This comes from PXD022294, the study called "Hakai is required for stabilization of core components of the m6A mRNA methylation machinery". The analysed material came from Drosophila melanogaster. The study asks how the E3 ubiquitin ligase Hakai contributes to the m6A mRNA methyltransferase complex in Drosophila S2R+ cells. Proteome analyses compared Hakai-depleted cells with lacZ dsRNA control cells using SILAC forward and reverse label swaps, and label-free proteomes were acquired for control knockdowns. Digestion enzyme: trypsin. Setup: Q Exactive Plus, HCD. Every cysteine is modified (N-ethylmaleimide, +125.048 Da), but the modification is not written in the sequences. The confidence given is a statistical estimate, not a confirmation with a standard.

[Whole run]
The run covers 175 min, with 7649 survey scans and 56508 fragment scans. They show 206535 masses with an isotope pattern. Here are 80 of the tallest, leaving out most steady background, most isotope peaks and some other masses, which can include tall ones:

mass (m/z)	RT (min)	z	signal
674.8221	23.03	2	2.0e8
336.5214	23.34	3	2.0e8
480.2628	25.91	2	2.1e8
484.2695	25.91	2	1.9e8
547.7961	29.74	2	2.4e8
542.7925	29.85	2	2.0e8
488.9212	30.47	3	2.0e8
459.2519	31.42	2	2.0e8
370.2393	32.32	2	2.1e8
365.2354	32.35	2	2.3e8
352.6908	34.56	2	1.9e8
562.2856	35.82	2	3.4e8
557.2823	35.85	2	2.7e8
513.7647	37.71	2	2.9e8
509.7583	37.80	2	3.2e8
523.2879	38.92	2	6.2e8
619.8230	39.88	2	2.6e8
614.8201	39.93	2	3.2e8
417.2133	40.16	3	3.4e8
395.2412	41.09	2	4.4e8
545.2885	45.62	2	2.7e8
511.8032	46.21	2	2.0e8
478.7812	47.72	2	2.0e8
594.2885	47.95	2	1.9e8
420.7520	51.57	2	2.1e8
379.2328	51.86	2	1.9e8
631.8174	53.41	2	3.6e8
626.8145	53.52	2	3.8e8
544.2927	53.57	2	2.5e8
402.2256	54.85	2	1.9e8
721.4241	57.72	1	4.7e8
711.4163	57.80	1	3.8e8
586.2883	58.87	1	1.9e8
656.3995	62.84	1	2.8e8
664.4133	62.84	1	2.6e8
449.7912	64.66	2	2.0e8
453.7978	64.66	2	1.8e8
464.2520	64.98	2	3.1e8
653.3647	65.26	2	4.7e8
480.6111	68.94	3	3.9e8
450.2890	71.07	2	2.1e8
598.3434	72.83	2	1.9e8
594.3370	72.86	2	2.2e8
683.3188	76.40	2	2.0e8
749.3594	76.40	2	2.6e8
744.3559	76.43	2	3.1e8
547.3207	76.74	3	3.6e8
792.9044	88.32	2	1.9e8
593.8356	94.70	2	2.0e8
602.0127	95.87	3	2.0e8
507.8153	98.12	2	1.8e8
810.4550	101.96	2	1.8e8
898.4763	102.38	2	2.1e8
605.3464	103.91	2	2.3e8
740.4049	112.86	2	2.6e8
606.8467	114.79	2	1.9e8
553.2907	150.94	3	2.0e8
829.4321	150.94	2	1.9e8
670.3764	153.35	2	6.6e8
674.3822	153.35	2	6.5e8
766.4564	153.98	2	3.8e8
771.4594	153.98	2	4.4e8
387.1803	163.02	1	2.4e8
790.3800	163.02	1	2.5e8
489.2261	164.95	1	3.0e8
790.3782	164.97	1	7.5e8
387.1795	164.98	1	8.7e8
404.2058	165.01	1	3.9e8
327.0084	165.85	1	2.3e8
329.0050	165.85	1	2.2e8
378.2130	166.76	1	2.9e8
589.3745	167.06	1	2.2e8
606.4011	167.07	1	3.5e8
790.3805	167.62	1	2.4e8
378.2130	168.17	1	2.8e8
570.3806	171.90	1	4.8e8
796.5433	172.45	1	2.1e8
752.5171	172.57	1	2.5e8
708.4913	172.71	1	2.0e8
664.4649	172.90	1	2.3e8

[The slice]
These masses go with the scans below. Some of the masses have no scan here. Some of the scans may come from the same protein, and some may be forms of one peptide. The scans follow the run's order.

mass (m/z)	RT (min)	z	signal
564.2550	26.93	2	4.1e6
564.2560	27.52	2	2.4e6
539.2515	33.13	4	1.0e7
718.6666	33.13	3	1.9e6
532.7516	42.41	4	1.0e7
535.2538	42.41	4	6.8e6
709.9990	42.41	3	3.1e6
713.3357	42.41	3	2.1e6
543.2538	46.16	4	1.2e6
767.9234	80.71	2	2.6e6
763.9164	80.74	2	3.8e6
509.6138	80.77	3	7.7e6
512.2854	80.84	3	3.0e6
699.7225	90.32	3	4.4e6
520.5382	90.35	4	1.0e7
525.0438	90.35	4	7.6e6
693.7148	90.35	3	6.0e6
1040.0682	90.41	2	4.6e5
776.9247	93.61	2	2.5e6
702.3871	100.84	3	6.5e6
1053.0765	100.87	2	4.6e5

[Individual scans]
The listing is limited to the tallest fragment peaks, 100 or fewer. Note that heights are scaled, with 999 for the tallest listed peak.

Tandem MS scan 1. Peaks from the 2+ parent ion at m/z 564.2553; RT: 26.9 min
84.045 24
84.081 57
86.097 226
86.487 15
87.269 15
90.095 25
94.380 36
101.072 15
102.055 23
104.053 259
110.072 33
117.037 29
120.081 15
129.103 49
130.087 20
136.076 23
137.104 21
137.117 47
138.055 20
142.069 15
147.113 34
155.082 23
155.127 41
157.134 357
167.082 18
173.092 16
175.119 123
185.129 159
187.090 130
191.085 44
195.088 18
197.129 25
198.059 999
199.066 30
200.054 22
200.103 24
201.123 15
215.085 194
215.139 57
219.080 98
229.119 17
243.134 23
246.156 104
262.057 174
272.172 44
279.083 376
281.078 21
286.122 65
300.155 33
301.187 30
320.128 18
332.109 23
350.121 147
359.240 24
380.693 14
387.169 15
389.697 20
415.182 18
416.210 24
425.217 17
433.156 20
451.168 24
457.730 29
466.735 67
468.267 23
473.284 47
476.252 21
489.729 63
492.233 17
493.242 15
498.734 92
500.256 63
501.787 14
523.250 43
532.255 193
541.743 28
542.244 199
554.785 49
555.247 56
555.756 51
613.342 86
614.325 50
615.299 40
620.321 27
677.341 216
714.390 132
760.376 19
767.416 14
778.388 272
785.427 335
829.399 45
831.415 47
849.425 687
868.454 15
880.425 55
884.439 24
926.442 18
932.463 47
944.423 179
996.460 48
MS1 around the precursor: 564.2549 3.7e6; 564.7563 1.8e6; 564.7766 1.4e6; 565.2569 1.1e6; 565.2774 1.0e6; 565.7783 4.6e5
Matches:
#1 MM(ox)ATGM(ox)NIAR [high, 99%]
Source protein: Pyruvate kinase (Pyk, O62619)
Assignments: 86.097 [imm. L/I]; 104.053 [imm. M]; 175.119 [y(1)+]; 215.085 [b(2)-CH4SO+]; 246.156 [y(2)+]; 279.083 [b(2)+]; 286.122 [b(3)-CH4SO+]; 320.128 [int. M(ox)AT]; 332.109 [b(3)-H2O+]; 350.121 [b(3)+]; 359.240 [y(3)+]; 380.693 [y(7)-H2O++]; 387.169 [b(4)-CH4SO+]; 389.697 [y(7)++]; 416.210 [y(8)-H2O++]; 425.217 [y(8)++]; 433.156 [b(4)-H2O+]; 451.168 [b(4)+]; 466.735 [y(9)-CH4SO++]; 473.284 [y(4)+]; 489.729 [y(9)-H2O++]; 498.734 [y(9)++]; 532.255 [precursor-CH4SO++]; 555.247 [precursor-H2O++]; 613.342 [y(6)-CH4SO+]; 620.321 [y(5)+]; 677.341 [y(6)+]; 714.390 [y(7)-CH4SO+]; 760.376 [y(7)-H2O+]; 778.388 [y(7)+]; 785.427 [y(8)-CH4SO+]; 831.415 [y(8)-H2O+]; 849.425 [y(8)+]; 932.463 [y(9)-CH4SO+]; 996.460 [y(9)+]

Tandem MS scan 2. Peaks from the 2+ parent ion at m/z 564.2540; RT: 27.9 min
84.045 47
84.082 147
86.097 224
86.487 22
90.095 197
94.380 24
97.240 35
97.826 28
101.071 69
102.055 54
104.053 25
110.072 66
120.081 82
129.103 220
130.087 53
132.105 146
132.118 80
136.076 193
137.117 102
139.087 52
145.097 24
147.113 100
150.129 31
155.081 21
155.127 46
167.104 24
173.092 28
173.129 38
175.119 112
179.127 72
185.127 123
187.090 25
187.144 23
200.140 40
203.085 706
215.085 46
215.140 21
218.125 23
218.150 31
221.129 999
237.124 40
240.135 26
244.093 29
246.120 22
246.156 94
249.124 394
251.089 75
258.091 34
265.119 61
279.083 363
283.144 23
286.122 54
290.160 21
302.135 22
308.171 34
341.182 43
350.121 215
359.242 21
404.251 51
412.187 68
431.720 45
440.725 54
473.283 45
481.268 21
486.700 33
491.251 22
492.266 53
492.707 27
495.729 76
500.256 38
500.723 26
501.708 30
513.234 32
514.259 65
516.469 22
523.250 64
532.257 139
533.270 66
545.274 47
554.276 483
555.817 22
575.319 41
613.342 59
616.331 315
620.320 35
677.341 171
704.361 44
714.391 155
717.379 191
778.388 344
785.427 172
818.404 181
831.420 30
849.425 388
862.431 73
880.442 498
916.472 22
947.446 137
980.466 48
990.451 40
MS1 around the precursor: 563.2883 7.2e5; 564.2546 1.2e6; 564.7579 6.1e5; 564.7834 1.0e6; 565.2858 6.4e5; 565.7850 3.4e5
Same precursor as scan 1. A modification may sit on another residue here, which would move the fragments between the two sites. The peaks in common include that scan's y(1)+, y(2)+, y(3)+, y(4)+, y(5)+, y(6)+, y(7)+ and y(8)+.
Matches:
#1 M(ox)MATGM(ox)NIAR [fairly high, 90%]
#2 MM(ox)ATGM(ox)NIAR [very low, 5%]
Source protein: Pyruvate kinase (Pyk, O62619)
Assignments, assuming the first: 86.097 [imm. L/I]; 104.053 [imm. M]; 175.119 [y(1)+]; 215.085 [b(2)-CH4SO+]; 246.156 [y(2)+]; 251.089 [a(2)+]; 279.083 [b(2)+]; 286.122 [b(3)-CH4SO+]; 350.121 [b(3)+]; 359.242 [y(3)+]; 473.283 [y(4)+]; 532.257 [precursor-CH4SO++]; 613.342 [y(6)-CH4SO+]; 620.320 [y(5)+]; 677.341 [y(6)+]; 714.391 [y(7)-CH4SO+]; 778.388 [y(7)+]; 785.427 [y(8)-CH4SO+]; 831.420 [y(8)-H2O+]; 849.425 [y(8)+]; 916.472 [y(9)-CH4SO+]; 980.466 [y(9)+]
Probably mixed in: TFYTPDKEK/2 at m/z 564.79, with 147.113 [y(1)+]; 249.124 [b(2)+]; 404.251 [y(3)+]; 412.187 [b(3)+]; 513.234 [b(4)+]; 616.331 [y(5)+]; 717.379 [y(6)+]; 880.442 [y(7)+]

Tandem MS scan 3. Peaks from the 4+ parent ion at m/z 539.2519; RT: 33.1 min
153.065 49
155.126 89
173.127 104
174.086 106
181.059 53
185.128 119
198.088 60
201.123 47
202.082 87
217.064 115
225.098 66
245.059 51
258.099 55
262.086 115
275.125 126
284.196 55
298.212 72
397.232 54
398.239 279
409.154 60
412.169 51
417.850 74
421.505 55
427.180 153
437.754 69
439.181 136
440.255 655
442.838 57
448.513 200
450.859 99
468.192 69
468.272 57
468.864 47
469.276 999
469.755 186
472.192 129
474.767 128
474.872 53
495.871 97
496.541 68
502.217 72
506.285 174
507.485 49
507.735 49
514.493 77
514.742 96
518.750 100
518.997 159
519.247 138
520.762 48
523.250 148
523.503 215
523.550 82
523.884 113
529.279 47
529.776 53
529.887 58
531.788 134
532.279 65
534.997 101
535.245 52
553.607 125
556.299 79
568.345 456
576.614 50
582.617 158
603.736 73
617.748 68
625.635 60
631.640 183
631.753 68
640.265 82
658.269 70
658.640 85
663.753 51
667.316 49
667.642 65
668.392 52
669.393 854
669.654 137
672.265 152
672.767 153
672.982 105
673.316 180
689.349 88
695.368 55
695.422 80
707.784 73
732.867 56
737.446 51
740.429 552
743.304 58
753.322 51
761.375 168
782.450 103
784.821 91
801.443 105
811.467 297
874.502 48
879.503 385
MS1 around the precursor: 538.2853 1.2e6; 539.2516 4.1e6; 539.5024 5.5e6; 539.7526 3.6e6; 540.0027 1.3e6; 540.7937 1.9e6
Matches:
#1 M(ox)NFSHGSHEYHAATVANVR(+10) [high, 99%]
Source protein: Pyruvate kinase (Pyk, O62619)
Assignments: 173.127 [int. TV-CO]; 185.128 [y(1)+]; 198.088 [b(2)-CH4SO+]; 201.123 [int. TV]; 225.098 [int. SH]; 245.059 [b(2)-NH3+]; 262.086 [b(2)+]; 284.196 [y(2)+]; 397.232 [y(8)-H2O++]; 398.239 [y(3)+]; 409.154 [b(3)+]; 448.513 [b(11)+++]; 469.276 [y(4)+]; 472.192 [b(12)+++]; 474.767 [y(9)++]; 495.871 [b(13)+++]; 523.250 [precursor-CH4SO++++]; 523.503 [precursor-CH4SO++++ isotope]; 534.997 [precursor-NH3++++]; 535.245 [precursor-NH3++++ isotope]; 553.607 [y(15)+++]; 556.299 [y(10)++]; 568.345 [y(5)+]; 582.617 [y(16)+++]; 603.736 [b(10)++]; 631.640 [y(17)+++]; 663.753 [b(11)-NH3++]; 669.393 [y(6)+]; 669.654 [y(18)+++]; 672.265 [b(11)++]; 672.767 [b(11)++ isotope]; 689.349 [y(12)++]; 707.784 [b(12)++]; 732.867 [y(13)++]; 740.429 [y(7)+]; 743.304 [b(13)++]; 761.375 [y(14)++]; 784.821 [b(14)-H2O++]; 811.467 [y(8)+]

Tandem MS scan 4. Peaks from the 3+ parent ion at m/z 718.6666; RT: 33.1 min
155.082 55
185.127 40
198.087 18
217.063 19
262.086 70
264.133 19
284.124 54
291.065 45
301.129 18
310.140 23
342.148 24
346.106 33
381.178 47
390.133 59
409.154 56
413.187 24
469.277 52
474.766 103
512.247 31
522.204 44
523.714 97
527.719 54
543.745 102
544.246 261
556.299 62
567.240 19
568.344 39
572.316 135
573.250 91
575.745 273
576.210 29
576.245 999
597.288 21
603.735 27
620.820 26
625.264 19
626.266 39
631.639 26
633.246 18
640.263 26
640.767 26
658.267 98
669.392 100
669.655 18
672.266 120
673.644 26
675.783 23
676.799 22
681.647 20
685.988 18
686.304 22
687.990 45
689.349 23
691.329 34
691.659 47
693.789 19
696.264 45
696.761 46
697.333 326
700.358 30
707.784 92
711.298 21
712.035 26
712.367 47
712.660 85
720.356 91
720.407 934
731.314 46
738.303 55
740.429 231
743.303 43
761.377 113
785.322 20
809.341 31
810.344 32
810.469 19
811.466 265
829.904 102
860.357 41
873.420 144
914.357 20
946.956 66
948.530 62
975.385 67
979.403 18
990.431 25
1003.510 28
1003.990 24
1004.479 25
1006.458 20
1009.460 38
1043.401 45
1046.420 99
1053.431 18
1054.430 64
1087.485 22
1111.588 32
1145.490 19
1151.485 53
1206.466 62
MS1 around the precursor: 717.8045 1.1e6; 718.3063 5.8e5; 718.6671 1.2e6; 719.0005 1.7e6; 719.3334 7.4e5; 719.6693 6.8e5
The same neutral mass as scan 3, in a different charge state and at about the same time. The peaks in common include scan 3's y(7)+, y(8)+, y(9)++, y(10)++, y(12)++, y(14)++, y(17)+++ and y(18)+++.
Matches:
#1 M(ox)NFSHGSHEYHAATVANVR(+10) [high, 99%]
Source protein: Pyruvate kinase (Pyk, O62619)
Assignments: 185.127 [y(1)+]; 198.087 [b(2)-CH4SO+]; 262.086 [b(2)+]; 409.154 [b(3)+]; 469.277 [y(4)+]; 474.766 [y(9)++]; 522.204 [b(9)++]; 556.299 [y(10)++]; 568.344 [y(5)+]; 603.735 [b(10)++]; 620.820 [y(11)++]; 626.266 [b(6)-CH4SO+]; 631.639 [y(17)+++]; 633.246 [b(5)+]; 669.392 [y(6)+]; 669.655 [y(18)+++]; 672.266 [b(11)++]; 689.349 [y(12)++]; 697.333 [precursor-CH4SO+++]; 707.784 [b(12)++]; 712.660 [precursor-H2O+++]; 740.429 [y(7)+]; 743.303 [b(13)++]; 761.377 [y(14)++]; 811.466 [y(8)+]; 829.904 [y(15)++]; 873.420 [y(16)++]; 914.357 [b(8)+]; 946.956 [y(17)++]; 948.530 [y(9)+]; 979.403 [b(9)-CH4SO+]; 1043.401 [b(9)+]; 1111.588 [y(10)+]; 1206.466 [b(10)+]

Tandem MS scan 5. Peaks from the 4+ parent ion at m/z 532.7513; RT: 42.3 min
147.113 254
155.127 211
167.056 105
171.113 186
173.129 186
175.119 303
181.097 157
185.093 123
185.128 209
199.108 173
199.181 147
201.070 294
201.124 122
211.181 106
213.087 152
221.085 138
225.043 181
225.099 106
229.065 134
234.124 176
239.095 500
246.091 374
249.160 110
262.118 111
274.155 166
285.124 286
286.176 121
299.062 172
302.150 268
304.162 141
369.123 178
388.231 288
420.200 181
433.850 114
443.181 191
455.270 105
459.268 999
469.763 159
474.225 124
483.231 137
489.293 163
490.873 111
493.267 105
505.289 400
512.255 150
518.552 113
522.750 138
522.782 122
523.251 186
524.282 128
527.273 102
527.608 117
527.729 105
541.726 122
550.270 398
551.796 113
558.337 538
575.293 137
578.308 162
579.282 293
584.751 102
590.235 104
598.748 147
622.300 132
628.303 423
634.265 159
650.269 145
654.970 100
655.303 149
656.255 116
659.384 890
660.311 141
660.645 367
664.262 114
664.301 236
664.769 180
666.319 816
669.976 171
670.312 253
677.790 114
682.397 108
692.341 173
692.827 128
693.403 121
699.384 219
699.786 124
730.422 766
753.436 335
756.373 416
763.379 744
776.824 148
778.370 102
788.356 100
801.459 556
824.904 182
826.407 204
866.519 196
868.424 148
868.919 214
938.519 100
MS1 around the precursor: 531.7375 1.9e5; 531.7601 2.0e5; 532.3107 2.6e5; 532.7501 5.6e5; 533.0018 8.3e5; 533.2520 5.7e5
Matches:
#1 MNFSHGSHEYHAATVANVR [high, 99%]
Source protein: Pyruvate kinase (Pyk, O62619)
Assignments: 175.119 [y(1)+]; 229.065 [b(2)-NH3+]; 246.091 [b(2)+]; 388.231 [y(3)+]; 443.181 [b(11)+++]; 459.268 [y(4)+]; 469.763 [y(9)++]; 550.270 [y(15)+++]; 558.337 [y(5)+]; 579.282 [y(16)+++]; 628.303 [y(17)+++]; 659.384 [y(6)+]; 664.262 [b(11)++]; 664.769 [b(11)++ isotope]; 666.319 [y(18)+++]; 699.786 [b(12)++]; 730.422 [y(7)+]; 756.373 [y(14)++]; 776.824 [b(14)-H2O++]; 801.459 [y(8)+]; 824.904 [y(15)++]; 868.424 [y(16)++]; 868.919 [y(16)++ isotope]; 938.519 [y(9)+]

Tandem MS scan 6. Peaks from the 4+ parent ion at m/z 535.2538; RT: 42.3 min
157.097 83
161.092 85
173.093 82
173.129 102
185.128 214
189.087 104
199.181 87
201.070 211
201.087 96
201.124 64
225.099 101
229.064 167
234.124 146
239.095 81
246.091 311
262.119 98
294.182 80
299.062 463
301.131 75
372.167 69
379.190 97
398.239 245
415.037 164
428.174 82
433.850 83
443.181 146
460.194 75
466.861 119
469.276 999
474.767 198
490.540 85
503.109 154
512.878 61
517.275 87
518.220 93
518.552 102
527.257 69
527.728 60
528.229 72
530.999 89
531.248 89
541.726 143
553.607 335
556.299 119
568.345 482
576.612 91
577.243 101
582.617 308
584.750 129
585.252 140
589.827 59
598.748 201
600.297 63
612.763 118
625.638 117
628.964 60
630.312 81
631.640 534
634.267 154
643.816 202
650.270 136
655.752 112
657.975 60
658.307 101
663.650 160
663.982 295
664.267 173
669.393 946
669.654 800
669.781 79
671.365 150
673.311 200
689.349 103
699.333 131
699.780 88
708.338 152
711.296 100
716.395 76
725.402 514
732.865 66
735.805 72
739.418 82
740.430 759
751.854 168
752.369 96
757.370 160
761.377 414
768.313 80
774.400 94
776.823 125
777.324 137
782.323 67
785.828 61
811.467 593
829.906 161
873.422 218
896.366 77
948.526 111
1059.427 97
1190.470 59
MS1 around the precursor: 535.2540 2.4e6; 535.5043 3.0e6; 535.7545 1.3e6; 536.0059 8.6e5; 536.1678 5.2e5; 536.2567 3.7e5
Compared with scan 5, this peptide measures about 10.01 Da heavier. Recurring here: that scan's b(2)+, b(11)++, b(11)+++ and b(12)++. Moved by the same mass: scan 5's y(1)+ to 185.128, y(3)+ to 398.239, y(4)+ to 469.276, y(5)+ to 568.345, y(6)+ to 669.393.
Matches:
#1 MNFSHGSHEYHAATVANVR(+10) [high, 99%]
Source protein: Pyruvate kinase (Pyk, O62619)
Assignments: 173.093 [int. AT]; 173.129 [int. TV-CO]; 185.128 [y(1)+]; 201.124 [int. TV]; 225.099 [int. SH]; 229.064 [b(2)-NH3+]; 234.124 [int. NF-CO]; 246.091 [b(2)+]; 262.119 [int. NF]; 301.131 [int. YH]; 372.167 [int. FSH]; 398.239 [y(3)+]; 443.181 [b(11)+++]; 466.861 [b(12)+++]; 469.276 [y(4)+]; 474.767 [y(9)++]; 490.540 [b(13)+++]; 530.999 [precursor-NH3++++]; 531.248 [precursor-NH3++++ isotope]; 553.607 [y(15)+++]; 556.299 [y(10)++]; 568.345 [y(5)+]; 582.617 [y(16)+++]; 631.640 [y(17)+++]; 655.752 [b(11)-NH3++]; 664.267 [b(11)++]; 669.393 [y(6)+]; 669.654 [y(18)+++]; 689.349 [y(12)++]; 699.780 [b(12)++]; 732.865 [y(13)++]; 740.430 [y(7)+]; 752.369 [y(14)-H2O++]; 761.377 [y(14)++]; 776.823 [b(14)-H2O++]; 777.324 [b(14)-H2O++ isotope]; 785.828 [b(14)++]; 811.467 [y(8)+]; 829.906 [y(15)++]; 873.422 [y(16)++]; 948.526 [y(9)+]; 1190.470 [b(10)+]

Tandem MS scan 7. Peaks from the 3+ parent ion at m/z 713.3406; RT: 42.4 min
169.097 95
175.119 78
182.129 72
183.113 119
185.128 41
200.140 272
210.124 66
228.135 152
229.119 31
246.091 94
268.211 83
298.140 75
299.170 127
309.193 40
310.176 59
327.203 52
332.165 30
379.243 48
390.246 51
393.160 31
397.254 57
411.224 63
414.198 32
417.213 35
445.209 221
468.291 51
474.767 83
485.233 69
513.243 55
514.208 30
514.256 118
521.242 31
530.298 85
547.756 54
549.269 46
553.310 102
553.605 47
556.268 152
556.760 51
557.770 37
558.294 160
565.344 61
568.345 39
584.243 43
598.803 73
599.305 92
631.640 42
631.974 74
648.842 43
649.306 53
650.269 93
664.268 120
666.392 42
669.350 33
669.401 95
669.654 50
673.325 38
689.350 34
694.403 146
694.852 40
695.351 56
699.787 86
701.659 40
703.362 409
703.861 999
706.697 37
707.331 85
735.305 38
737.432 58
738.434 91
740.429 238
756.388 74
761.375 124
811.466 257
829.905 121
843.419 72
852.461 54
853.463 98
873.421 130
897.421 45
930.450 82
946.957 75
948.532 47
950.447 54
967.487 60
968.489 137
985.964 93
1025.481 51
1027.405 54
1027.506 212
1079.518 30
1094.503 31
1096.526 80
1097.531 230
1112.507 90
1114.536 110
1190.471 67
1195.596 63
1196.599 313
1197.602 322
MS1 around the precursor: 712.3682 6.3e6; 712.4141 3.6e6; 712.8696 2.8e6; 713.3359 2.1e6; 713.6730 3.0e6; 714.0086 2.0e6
Same neutral mass as scan 6, at another charge and at about the same time. The peaks in common include that scan's y(9)+, y(9)++, y(12)++, y(14)++, y(15)++, y(16)++, y(17)+++ and y(18)+++.
Matches:
#1 MNFSHGSHEYHAATVANVR(+10) [fairly high, 90%]
Source protein: Pyruvate kinase (Pyk, O62619)
Assignments: 185.128 [y(1)+]; 246.091 [b(2)+]; 393.160 [b(3)+]; 474.767 [y(9)++]; 514.208 [b(9)++]; 568.345 [y(5)+]; 631.640 [y(17)+++]; 631.974 [y(17)+++ isotope]; 664.268 [b(11)++]; 669.654 [y(18)+++]; 689.350 [y(12)++]; 699.787 [b(12)++]; 707.331 [precursor-H2O+++]; 735.305 [b(13)++]; 740.429 [y(7)+]; 761.375 [y(14)++]; 811.466 [y(8)+]; 829.905 [y(15)++]; 873.421 [y(16)++]; 946.957 [y(17)++]; 948.532 [y(9)+]; 1027.405 [b(9)+]; 1190.471 [b(10)+]

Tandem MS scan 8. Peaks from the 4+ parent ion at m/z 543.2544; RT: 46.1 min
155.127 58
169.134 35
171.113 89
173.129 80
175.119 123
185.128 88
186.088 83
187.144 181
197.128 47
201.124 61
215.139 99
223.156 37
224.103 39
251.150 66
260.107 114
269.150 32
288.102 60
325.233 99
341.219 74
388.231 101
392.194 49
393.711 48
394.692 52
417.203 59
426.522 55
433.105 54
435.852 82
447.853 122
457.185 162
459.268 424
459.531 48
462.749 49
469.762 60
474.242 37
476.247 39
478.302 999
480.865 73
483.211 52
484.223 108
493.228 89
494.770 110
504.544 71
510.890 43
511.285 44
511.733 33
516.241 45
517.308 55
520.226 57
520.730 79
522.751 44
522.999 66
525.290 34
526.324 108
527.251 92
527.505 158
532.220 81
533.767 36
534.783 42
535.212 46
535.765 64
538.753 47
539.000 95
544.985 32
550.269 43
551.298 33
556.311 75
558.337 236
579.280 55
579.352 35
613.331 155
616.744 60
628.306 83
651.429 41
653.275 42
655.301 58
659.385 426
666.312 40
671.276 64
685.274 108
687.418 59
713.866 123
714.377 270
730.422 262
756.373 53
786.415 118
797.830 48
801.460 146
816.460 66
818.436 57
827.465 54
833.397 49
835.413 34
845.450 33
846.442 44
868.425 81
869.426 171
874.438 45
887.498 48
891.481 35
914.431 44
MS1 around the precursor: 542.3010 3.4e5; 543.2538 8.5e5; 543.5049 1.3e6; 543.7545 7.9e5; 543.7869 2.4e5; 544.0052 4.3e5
Relative to scan 5, the neutral mass is about 42.01 Da heavier. The peaks in common include that scan's y(8)+, y(9)++, y(14)++, y(15)+++, y(16)++, y(16)+++, y(17)+++ and y(18)+++. Moved by the same mass, divided by the ion's charge: scan 5's b(2)+ to 288.102, b(11)++ to 685.274, b(11)+++ to 457.185.
Matches:
#1 (+26)-M(ox)NFSHGSHEYHAATVANVR [fairly high, 85%]
Source protein: Pyruvate kinase (Pyk, O62619)
Assignments: 175.119 [y(1)+]; 224.103 [b(2)-CH4SO+]; 260.107 [a(2)+]; 288.102 [b(2)+]; 388.231 [y(3)+]; 457.185 [b(11)+++]; 459.268 [y(4)+]; 469.762 [y(9)++]; 480.865 [b(12)+++]; 504.544 [b(13)+++]; 527.251 [precursor-CH4SO++++]; 527.505 [precursor-CH4SO++++ isotope]; 535.212 [b(9)++]; 538.753 [precursor-H2O++++]; 539.000 [precursor-NH3++++]; 550.269 [y(15)+++]; 551.298 [y(10)++]; 558.337 [y(5)+]; 579.280 [y(16)+++]; 616.744 [b(10)++]; 628.306 [y(17)+++]; 659.385 [y(6)+]; 666.312 [y(18)+++]; 685.274 [b(11)++]; 730.422 [y(7)+]; 756.373 [y(14)++]; 797.830 [b(14)-H2O++]; 801.460 [y(8)+]; 868.425 [y(16)++]

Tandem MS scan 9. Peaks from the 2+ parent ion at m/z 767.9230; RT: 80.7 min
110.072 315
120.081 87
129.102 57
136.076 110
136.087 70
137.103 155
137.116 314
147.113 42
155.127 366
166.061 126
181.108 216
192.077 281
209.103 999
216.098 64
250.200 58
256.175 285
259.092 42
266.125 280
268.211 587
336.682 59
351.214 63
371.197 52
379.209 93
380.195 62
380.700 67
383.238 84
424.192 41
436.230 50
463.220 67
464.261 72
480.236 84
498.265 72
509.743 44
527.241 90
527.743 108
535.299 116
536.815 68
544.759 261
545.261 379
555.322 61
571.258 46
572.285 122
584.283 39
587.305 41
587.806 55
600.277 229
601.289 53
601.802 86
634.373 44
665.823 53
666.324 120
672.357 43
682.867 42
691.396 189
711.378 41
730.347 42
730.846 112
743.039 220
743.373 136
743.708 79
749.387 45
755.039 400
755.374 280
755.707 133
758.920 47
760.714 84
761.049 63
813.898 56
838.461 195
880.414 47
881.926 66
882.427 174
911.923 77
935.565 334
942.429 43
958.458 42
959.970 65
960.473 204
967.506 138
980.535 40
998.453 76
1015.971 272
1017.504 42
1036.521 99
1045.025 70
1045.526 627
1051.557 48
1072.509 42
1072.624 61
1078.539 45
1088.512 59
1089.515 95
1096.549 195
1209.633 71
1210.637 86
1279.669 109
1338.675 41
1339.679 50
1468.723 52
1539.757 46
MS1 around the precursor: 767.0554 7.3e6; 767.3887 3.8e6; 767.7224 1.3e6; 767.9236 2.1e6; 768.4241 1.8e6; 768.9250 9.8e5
Matches:
#1 LGYEHPVAIALDTK(+8) [high, 99%]
Source protein: Pyruvate kinase (Pyk, O62619)
Assignments: 110.072 [imm. H]; 136.076 [imm. Y]; 137.116 [y(1)-H2O+]; 155.127 [y(1)+]; 256.175 [y(2)+]; 371.197 [y(3)+]; 463.220 [b(4)+]; 536.815 [y(10)++]; 555.322 [y(5)+]; 572.285 [a(5)+]; 600.277 [b(5)+]; 682.867 [y(12)++]; 711.378 [y(13)++]; 758.920 [precursor-H2O++]; 935.565 [y(9)+]; 1051.557 [b(10)+]; 1072.624 [y(10)+]; 1279.669 [b(12)+]

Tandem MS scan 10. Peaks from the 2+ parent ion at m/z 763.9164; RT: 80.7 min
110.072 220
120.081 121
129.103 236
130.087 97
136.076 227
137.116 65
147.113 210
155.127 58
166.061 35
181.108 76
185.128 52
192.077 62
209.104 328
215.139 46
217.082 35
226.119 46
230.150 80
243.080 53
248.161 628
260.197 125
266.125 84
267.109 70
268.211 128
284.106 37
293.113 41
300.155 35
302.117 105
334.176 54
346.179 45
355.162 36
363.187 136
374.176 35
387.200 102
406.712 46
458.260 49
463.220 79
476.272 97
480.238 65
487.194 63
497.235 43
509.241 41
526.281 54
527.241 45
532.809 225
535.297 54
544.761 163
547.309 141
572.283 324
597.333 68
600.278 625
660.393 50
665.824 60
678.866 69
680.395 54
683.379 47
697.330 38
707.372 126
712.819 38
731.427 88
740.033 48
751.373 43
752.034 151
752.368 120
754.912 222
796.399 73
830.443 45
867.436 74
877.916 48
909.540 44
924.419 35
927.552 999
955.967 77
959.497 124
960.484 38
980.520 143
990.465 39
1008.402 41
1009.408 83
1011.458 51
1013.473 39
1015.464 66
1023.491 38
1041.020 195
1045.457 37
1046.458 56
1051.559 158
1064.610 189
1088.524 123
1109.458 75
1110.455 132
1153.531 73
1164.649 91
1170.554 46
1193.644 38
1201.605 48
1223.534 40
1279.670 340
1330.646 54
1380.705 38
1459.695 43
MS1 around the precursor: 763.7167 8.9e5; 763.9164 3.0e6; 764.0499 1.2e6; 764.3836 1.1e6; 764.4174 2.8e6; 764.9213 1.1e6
Against scan 9, this peptide measures about 8.01 Da lighter. The peaks in common include that scan's b(4)+, b(5)+, b(10)+ and b(12)+. Shifted by that mass: scan 9's y(1)+ to 147.113, y(2)+ to 248.161, y(3)+ to 363.187, y(5)+ to 547.309, y(9)+ to 927.552.
Matches:
#1 LGYEHPVAIALDTK [high, 99%]
Source protein: Pyruvate kinase (Pyk, O62619)
Assignments: 110.072 [imm. H]; 129.103 [y(1)-H2O+]; 130.087 [y(1)-NH3+]; 136.076 [imm. Y]; 147.113 [y(1)+]; 185.128 [int. AI]; 217.082 [int. DT]; 230.150 [y(2)-H2O+]; 248.161 [y(2)+]; 267.109 [int. EH]; 293.113 [int. YE]; 300.155 [int. ALD]; 334.176 [b(3)+]; 363.187 [y(3)+]; 458.260 [y(4)-H2O+]; 463.220 [b(4)+]; 476.272 [y(4)+]; 487.194 [int. GYEH]; 526.281 [b(10)++]; 532.809 [y(10)++]; 547.309 [y(5)+]; 572.283 [a(5)+]; 597.333 [y(11)++]; 600.278 [b(5)+]; 660.393 [y(6)+]; 678.866 [y(12)++]; 697.330 [b(6)+]; 707.372 [y(13)++]; 731.427 [y(7)+]; 754.912 [precursor-H2O++]; 796.399 [b(7)+]; 867.436 [b(8)+]; 909.540 [y(9)-H2O+]; 927.552 [y(9)+]; 980.520 [b(9)+]; 1051.559 [b(10)+]; 1064.610 [y(10)+]; 1164.649 [b(11)+]; 1193.644 [y(11)+]; 1279.670 [b(12)+]; 1380.705 [b(13)+]

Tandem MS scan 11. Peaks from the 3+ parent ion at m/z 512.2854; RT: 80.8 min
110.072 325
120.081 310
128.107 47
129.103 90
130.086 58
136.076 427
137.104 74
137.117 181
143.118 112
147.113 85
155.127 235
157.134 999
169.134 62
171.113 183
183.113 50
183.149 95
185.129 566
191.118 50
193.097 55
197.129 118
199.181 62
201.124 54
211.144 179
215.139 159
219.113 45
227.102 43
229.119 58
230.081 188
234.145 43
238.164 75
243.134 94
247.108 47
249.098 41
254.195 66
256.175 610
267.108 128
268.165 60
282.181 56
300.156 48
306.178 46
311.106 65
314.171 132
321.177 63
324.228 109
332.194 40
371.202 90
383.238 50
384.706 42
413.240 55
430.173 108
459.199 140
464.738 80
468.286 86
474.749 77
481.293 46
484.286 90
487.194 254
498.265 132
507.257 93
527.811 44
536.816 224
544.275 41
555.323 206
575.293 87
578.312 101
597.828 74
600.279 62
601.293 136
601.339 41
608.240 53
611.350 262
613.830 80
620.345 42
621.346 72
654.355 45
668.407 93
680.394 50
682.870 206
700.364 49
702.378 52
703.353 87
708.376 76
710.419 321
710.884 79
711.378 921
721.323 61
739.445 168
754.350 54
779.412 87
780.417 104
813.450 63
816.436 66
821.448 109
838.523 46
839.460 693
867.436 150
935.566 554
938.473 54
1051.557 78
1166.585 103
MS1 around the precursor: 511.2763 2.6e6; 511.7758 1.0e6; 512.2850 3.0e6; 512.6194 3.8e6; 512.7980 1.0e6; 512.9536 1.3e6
The same neutral mass as scan 9, at another charge and at about the same time. The peaks in common include that scan's y(1)+, y(2)+, y(3)+, y(5)+, y(9)+, y(10)++, y(12)++ and y(13)++.
Matches:
#1 LGYEHPVAIALDTK(+8) [high, 99%]
Source protein: Pyruvate kinase (Pyk, O62619)
Assignments: 110.072 [imm. H]; 136.076 [imm. Y]; 137.117 [y(1)-H2O+]; 143.118 [a(2)+]; 155.127 [y(1)+]; 171.113 [b(2)+]; 238.164 [y(2)-H2O+]; 256.175 [y(2)+]; 268.165 [int. PVA]; 300.156 [int. ALD]; 306.178 [a(3)+]; 371.202 [y(3)+]; 413.240 [int. IALD]; 430.173 [int. YEH]; 468.286 [y(9)++]; 484.286 [y(4)+]; 487.194 [int. GYEH]; 527.811 [y(10)-H2O++]; 536.816 [y(10)++]; 555.323 [y(5)+]; 600.279 [b(5)+]; 601.339 [y(11)++]; 668.407 [y(6)+]; 682.870 [y(12)++]; 702.378 [y(13)-H2O++]; 711.378 [y(13)++]; 739.445 [y(7)+]; 867.436 [b(8)+]; 935.566 [y(9)+]; 1051.557 [b(10)+]

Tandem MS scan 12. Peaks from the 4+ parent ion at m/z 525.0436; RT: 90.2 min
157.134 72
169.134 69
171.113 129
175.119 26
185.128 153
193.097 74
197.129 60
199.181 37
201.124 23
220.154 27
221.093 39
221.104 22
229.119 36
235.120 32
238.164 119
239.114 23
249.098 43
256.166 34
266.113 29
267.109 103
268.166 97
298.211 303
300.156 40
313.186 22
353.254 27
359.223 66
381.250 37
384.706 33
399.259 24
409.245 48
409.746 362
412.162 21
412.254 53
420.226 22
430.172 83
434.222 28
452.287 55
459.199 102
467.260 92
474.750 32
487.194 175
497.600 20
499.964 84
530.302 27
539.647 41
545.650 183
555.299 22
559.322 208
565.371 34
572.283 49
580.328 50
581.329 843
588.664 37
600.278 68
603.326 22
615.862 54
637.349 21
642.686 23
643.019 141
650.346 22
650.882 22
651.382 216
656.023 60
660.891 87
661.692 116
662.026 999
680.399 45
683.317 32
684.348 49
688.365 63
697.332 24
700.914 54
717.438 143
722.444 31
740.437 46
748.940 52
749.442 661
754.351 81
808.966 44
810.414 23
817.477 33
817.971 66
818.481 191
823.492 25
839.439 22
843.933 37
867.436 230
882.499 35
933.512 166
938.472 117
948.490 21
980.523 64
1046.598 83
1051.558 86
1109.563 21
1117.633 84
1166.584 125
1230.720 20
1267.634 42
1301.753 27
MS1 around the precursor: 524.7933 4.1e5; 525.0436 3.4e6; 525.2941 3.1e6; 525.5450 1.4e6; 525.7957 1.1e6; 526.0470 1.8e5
Compared with scan 11, the neutral mass is about 562.31 Da heavier. The peaks in common include scan 11's b(2)+, b(5)+, b(8)+ and b(10)+. Shifted by that mass: scan 11's y(1)+ to 717.438 (y(6)+ here), y(2)+ to 818.481 (y(7)+ here), y(3)+ to 933.512 (y(8)+ here), y(4)+ to 1046.598 (y(9)+ here), y(5)+ to 1117.633 (y(10)+ here).
Matches:
#1 LGYEHPVAIALDTK(+8)GPEIR(+10) [high, 99%]
Source protein: Pyruvate kinase (Pyk, O62619)
Assignments: 169.134 [int. PV-CO]; 171.113 [b(2)+]; 185.128 [y(1)+]; 193.097 [int. GY-CO]; 197.129 [int. PV]; 201.124 [int. LD-CO]; 220.154 [int. TK(+8)-H2O]; 221.093 [int. GY]; 229.119 [int. LD]; 235.120 [int. HP]; 238.164 [int. TK(+8)]; 239.114 [int. EH-CO]; 249.098 [int. EH-H2O]; 256.166 [int. AIA]; 267.109 [int. EH]; 268.166 [int. PVA]; 298.211 [y(2)+]; 300.156 [int. ALD]; 359.223 [y(6)++]; 381.250 [int. PVAI]; 409.245 [y(3)-H2O+]; 409.746 [y(7)++]; 412.162 [int. YEH-H2O]; 430.172 [int. YEH]; 434.222 [b(8)++]; 452.287 [int. PVAIA]; 467.260 [y(8)++]; 487.194 [int. GYEH]; 499.964 [y(14)+++]; 545.650 [y(15)+++]; 559.322 [y(10)++]; 565.371 [int. PVAIAL]; 572.283 [a(5)+]; 581.329 [y(5)+]; 588.664 [y(16)+++]; 600.278 [b(5)+]; 615.862 [y(11)++]; 643.019 [y(17)+++]; 651.382 [y(12)++]; 662.026 [y(18)+++]; 697.332 [b(6)+]; 700.914 [y(13)++]; 717.438 [y(6)+]; 740.437 [y(14)-H2O++]; 749.442 [y(14)++]; 808.966 [y(15)-H2O++]; 817.971 [y(15)++]; 818.481 [y(7)+]; 839.439 [a(8)+]; 867.436 [b(8)+]; 882.499 [y(16)++]; 933.512 [y(8)+]; 980.523 [b(9)+]; 1046.598 [y(9)+]; 1051.558 [b(10)+]; 1117.633 [y(10)+]; 1230.720 [y(11)+]; 1301.753 [y(12)+]

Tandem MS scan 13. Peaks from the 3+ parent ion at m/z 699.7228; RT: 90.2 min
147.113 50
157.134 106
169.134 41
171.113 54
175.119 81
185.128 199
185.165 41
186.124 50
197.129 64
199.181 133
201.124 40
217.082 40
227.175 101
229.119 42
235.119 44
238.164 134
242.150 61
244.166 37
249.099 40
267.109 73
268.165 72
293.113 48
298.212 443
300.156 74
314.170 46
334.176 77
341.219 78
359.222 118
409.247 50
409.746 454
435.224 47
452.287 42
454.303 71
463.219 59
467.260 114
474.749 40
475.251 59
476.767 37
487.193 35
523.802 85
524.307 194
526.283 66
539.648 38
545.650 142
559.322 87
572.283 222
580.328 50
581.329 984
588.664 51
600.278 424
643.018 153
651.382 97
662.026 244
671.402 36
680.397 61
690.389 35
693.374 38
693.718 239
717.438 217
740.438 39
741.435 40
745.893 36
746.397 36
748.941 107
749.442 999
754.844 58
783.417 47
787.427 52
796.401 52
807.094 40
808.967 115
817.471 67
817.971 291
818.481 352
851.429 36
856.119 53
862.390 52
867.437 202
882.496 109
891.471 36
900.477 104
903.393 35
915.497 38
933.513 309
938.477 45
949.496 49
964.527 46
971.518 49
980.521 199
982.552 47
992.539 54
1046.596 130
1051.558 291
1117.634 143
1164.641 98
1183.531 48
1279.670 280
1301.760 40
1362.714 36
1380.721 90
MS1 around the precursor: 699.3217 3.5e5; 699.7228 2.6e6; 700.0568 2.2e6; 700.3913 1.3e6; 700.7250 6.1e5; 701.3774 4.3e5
Same neutral mass as scan 12, at another charge and at about the same time. Shared peaks include that scan's y(12)+, y(12)++, y(14)++, y(15)++, y(16)++, y(16)+++, y(17)+++ and y(18)+++.
Matches:
#1 LGYEHPVAIALDTK(+8)GPEIR(+10) [high, 99%]
Source protein: Pyruvate kinase (Pyk, O62619)
Assignments: 169.134 [int. PV-CO]; 171.113 [b(2)+]; 185.128 [y(1)+]; 197.129 [int. PV]; 201.124 [int. LD-CO]; 217.082 [int. DT]; 229.119 [int. LD]; 235.119 [int. HP]; 238.164 [int. TK(+8)]; 249.099 [int. EH-H2O]; 267.109 [int. EH]; 268.165 [int. PVA]; 293.113 [int. YE]; 298.212 [y(2)+]; 300.156 [int. ALD]; 334.176 [b(3)+]; 359.222 [y(6)++]; 409.247 [y(3)-H2O+]; 409.746 [y(7)++]; 435.224 [a(4)+]; 452.287 [int. PVAIA]; 463.219 [b(4)+]; 467.260 [y(8)++]; 487.193 [int. GYEH]; 523.802 [y(9)++]; 524.307 [y(4)+]; 526.283 [b(10)++]; 559.322 [y(10)++]; 572.283 [a(5)+]; 581.329 [y(5)+]; 588.664 [y(16)+++]; 600.278 [b(5)+]; 643.018 [y(17)+++]; 651.382 [y(12)++]; 662.026 [y(18)+++]; 693.718 [precursor-H2O+++]; 717.438 [y(6)+]; 740.438 [y(14)-H2O++]; 749.442 [y(14)++]; 787.427 [b(15)++]; 796.401 [b(7)+]; 808.967 [y(15)-H2O++]; 817.971 [y(15)++]; 818.481 [y(7)+]; 867.437 [b(8)+]; 882.496 [y(16)++]; 891.471 [b(17)-H2O++]; 900.477 [b(17)++]; 915.497 [y(8)-H2O+]; 933.513 [y(8)+]; 980.521 [b(9)+]; 992.539 [y(18)++]; 1046.596 [y(9)+]; 1051.558 [b(10)+]; 1117.634 [y(10)+]; 1164.641 [b(11)+]; 1279.670 [b(12)+]; 1301.760 [y(12)+]; 1362.714 [b(13)-H2O+]; 1380.721 [b(13)+]

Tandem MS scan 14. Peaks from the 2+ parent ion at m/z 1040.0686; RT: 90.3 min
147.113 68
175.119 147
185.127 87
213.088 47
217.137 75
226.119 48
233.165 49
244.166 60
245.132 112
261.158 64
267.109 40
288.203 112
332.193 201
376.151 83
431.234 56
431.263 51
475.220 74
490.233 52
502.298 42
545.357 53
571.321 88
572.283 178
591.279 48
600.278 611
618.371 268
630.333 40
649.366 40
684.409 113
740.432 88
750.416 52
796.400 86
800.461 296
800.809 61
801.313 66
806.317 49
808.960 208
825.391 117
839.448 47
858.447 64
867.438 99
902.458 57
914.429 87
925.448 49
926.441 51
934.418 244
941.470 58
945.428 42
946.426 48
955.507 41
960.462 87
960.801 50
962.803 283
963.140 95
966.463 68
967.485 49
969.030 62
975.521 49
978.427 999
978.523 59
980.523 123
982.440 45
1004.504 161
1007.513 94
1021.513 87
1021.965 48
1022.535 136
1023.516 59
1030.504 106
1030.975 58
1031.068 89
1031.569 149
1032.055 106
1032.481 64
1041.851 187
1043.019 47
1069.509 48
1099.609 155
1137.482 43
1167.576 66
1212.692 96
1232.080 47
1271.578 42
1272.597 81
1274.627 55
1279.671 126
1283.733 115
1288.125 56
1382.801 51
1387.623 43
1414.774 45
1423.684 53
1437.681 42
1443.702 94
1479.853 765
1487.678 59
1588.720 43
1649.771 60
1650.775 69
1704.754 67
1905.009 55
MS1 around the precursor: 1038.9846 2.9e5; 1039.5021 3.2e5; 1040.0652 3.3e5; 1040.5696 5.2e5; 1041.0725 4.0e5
Against scan 10, the neutral mass is about 552.30 Da heavier. Recurring here: scan 10's b(5)+, b(7)+, b(8)+, b(9)+ and b(12)+. Shifted by that mass: scan 10's y(2)+ to 800.461 (y(7)+ here), y(5)+ to 1099.609 (y(10)+ here), y(6)+ to 1212.692 (y(11)+ here), y(7)+ to 1283.733 (y(12)+ here), y(9)+ to 1479.853 (y(14)+ here).
Matches:
#1 LGYEHPVAIALDTKGPEIR [high, 99%]
Source protein: Pyruvate kinase (Pyk, O62619)
Assignments: 175.119 [y(1)+]; 288.203 [y(2)+]; 571.321 [y(5)+]; 572.283 [a(5)+]; 600.278 [b(5)+]; 740.432 [y(14)++]; 796.400 [b(7)+]; 800.461 [y(7)+]; 808.960 [y(15)++]; 867.438 [b(8)+]; 980.523 [b(9)+]; 1031.068 [precursor-H2O++]; 1031.569 [precursor-H2O++ isotope]; 1099.609 [y(10)+]; 1212.692 [y(11)+]; 1279.671 [b(12)+]; 1283.733 [y(12)+]; 1382.801 [y(13)+]; 1479.853 [y(14)+]; 1905.009 [b(18)+]

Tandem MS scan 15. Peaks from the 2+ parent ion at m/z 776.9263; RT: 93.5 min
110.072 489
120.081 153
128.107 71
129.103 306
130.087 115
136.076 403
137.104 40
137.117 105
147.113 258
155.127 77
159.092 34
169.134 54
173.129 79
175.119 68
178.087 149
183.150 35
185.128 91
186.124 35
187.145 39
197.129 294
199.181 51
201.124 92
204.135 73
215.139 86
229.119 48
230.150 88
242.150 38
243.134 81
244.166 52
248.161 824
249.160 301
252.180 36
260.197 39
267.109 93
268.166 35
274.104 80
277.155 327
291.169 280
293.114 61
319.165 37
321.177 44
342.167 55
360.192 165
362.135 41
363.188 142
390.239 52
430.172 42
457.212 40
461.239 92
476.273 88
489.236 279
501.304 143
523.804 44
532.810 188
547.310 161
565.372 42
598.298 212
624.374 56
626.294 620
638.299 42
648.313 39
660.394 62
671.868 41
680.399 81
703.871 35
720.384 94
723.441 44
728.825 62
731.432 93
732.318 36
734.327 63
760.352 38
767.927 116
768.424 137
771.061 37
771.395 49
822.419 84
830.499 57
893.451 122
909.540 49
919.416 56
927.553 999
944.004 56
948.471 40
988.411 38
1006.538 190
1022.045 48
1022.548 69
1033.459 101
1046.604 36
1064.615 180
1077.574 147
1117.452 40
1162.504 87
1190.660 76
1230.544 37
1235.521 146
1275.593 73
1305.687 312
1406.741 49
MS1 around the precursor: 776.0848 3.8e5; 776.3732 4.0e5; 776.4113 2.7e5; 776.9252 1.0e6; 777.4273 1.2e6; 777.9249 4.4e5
Against scan 10, this peptide measures about 26.02 Da heavier. Recurring here: that scan's y(3)+, y(4)+, y(5)+, y(6)+, y(7)+, y(9)+, y(10)+ and y(10)++. Moved by the same mass: scan 10's b(3)+ to 360.192, b(4)+ to 489.236, b(5)+ to 626.294, b(7)+ to 822.419, b(8)+ to 893.451.
Matches:
#1 (+26)-LGYEHPVAIALDTK [medium, 80%]
Source protein: Pyruvate kinase (Pyk, O62619), if the peptide is right
Assignments: 110.072 [imm. H]; 129.103 [y(1)-H2O+]; 130.087 [y(1)-NH3+]; 136.076 [imm. Y]; 147.113 [y(1)+]; 169.134 [a(2)+]; 185.128 [int. AI]; 197.129 [b(2)+]; 201.124 [int. LD-CO]; 229.119 [int. LD]; 230.150 [y(2)-H2O+]; 248.161 [y(2)+]; 267.109 [int. EH]; 268.166 [int. PVA]; 293.114 [int. YE]; 360.192 [b(3)+]; 363.188 [y(3)+]; 430.172 [int. YEH]; 461.239 [a(4)+]; 476.273 [y(4)+]; 489.236 [b(4)+]; 523.804 [y(10)-H2O++]; 532.810 [y(10)++]; 547.310 [y(5)+]; 565.372 [int. PVAIAL]; 598.298 [a(5)+]; 626.294 [b(5)+]; 660.394 [y(6)+]; 703.871 [b(13)++]; 731.432 [y(7)+]; 822.419 [b(7)+]; 830.499 [y(8)+]; 893.451 [b(8)+]; 909.540 [y(9)-H2O+]; 927.553 [y(9)+]; 1006.538 [b(9)+]; 1046.604 [y(10)-H2O+]; 1064.615 [y(10)+]; 1077.574 [b(10)+]; 1190.660 [b(11)+]; 1305.687 [b(12)+]; 1406.741 [b(13)+]

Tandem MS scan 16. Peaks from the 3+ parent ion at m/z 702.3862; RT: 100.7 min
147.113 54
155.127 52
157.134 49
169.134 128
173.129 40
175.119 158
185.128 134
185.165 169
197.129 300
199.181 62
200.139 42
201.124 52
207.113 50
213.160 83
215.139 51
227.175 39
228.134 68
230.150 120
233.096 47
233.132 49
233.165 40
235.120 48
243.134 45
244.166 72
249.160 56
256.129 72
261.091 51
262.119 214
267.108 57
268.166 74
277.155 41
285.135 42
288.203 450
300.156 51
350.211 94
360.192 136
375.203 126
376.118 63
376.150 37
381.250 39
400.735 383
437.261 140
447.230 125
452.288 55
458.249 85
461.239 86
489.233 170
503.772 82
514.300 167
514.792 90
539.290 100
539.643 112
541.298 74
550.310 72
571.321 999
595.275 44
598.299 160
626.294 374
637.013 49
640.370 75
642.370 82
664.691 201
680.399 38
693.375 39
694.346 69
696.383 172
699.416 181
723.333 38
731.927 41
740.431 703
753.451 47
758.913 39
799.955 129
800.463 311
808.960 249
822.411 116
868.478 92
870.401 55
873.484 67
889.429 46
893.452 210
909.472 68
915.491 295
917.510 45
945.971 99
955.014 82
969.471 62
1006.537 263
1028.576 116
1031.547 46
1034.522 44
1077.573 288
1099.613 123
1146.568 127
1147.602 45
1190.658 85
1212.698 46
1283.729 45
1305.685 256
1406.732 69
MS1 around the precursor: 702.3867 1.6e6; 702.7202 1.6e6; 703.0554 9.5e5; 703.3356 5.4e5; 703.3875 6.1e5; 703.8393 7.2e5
Against scan 14, this peptide measures about 26.01 Da heavier. Shared peaks include scan 14's y(2)+, y(5)+, y(7)+, y(10)+, y(11)+, y(12)+, y(14)++ and y(15)++. Moved by the same mass: that scan's b(5)+ to 626.294, b(7)+ to 822.411, b(8)+ to 893.452, b(9)+ to 1006.537, b(12)+ to 1305.685.
Matches:
#1 (+26)-LGYEHPVAIALDTKGPEIR [fairly high, 85%]
Source protein: Pyruvate kinase (Pyk, O62619)
Assignments: 157.134 [int. AI-CO]; 169.134 [a(2)+]; 175.119 [y(1)+]; 185.128 [int. AI]; 197.129 [b(2)+]; 215.139 [int. EI-CO]; 230.150 [int. TK]; 235.120 [int. HP]; 243.134 [int. EI]; 267.108 [int. EH]; 268.166 [int. PVA]; 277.155 [y(5)-H2O++]; 288.203 [y(2)+]; 300.156 [int. ALD]; 350.211 [y(6)++]; 360.192 [b(3)+]; 381.250 [int. PVAI]; 400.735 [y(7)++]; 447.230 [b(8)++]; 452.288 [int. PVAIA]; 458.249 [y(8)++]; 461.239 [a(4)+]; 489.233 [b(4)+]; 503.772 [b(9)++]; 514.300 [y(4)+]; 514.792 [y(9)++]; 539.290 [b(10)++]; 550.310 [y(10)++]; 571.321 [y(5)+]; 598.299 [a(5)+]; 626.294 [b(5)+]; 637.013 [y(17)+++]; 642.370 [y(12)++]; 696.383 [precursor-H2O+++]; 699.416 [y(6)+]; 740.431 [y(14)++]; 758.913 [b(14)-H2O++]; 799.955 [y(15)-H2O++]; 800.463 [y(7)+]; 808.960 [y(15)++]; 822.411 [b(7)+]; 873.484 [y(16)++]; 893.452 [b(8)+]; 909.472 [b(17)++]; 915.491 [y(8)+]; 955.014 [y(17)++]; 1006.537 [b(9)+]; 1028.576 [y(9)+]; 1077.573 [b(10)+]; 1099.613 [y(10)+]; 1190.658 [b(11)+]; 1212.698 [y(11)+]; 1283.729 [y(12)+]; 1305.685 [b(12)+]; 1406.732 [b(13)+]

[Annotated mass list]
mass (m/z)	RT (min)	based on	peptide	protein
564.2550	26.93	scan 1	MM(ox)ATGM(ox)NIAR	Pyk
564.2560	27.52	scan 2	M(ox)MATGM(ox)NIAR (site uncertain)	Pyk
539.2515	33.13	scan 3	M(ox)NFSHGSHEYHAATVANVR(+10)	Pyk
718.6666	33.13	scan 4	M(ox)NFSHGSHEYHAATVANVR(+10)	Pyk
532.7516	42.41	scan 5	MNFSHGSHEYHAATVANVR	Pyk
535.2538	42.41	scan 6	MNFSHGSHEYHAATVANVR(+10)	Pyk
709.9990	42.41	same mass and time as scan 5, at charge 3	MNFSHGSHEYHAATVANVR	Pyk
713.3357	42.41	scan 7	MNFSHGSHEYHAATVANVR(+10)	Pyk
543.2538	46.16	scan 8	(+26)-M(ox)NFSHGSHEYHAATVANVR	Pyk
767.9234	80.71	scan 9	LGYEHPVAIALDTK(+8)	Pyk
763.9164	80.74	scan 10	LGYEHPVAIALDTK	Pyk
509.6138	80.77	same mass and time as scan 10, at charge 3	LGYEHPVAIALDTK	Pyk
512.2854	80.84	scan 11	LGYEHPVAIALDTK(+8)	Pyk
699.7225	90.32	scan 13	LGYEHPVAIALDTK(+8)GPEIR(+10)	Pyk
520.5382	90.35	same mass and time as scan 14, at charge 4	LGYEHPVAIALDTKGPEIR	Pyk
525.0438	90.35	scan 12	LGYEHPVAIALDTK(+8)GPEIR(+10)	Pyk
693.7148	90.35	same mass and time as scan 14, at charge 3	LGYEHPVAIALDTKGPEIR	Pyk
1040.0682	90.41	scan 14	LGYEHPVAIALDTKGPEIR	Pyk
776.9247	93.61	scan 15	(+26)-LGYEHPVAIALDTK (uncertain)	Pyk, if the peptide is right
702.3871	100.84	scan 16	(+26)-LGYEHPVAIALDTKGPEIR	Pyk
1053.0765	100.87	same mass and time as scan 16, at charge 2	(+26)-LGYEHPVAIALDTKGPEIR	Pyk

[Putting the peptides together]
- Scans 1, 2, 3, 4, 5, 6, 7, 8, 9, 10, 11, 12, 13, 14 and 16: 4 peptides of Pyruvate kinase (Pyk, O62619). These scans cover residues 67-95 and 105-123 of its 533 residues. Scan 15 may belong here too.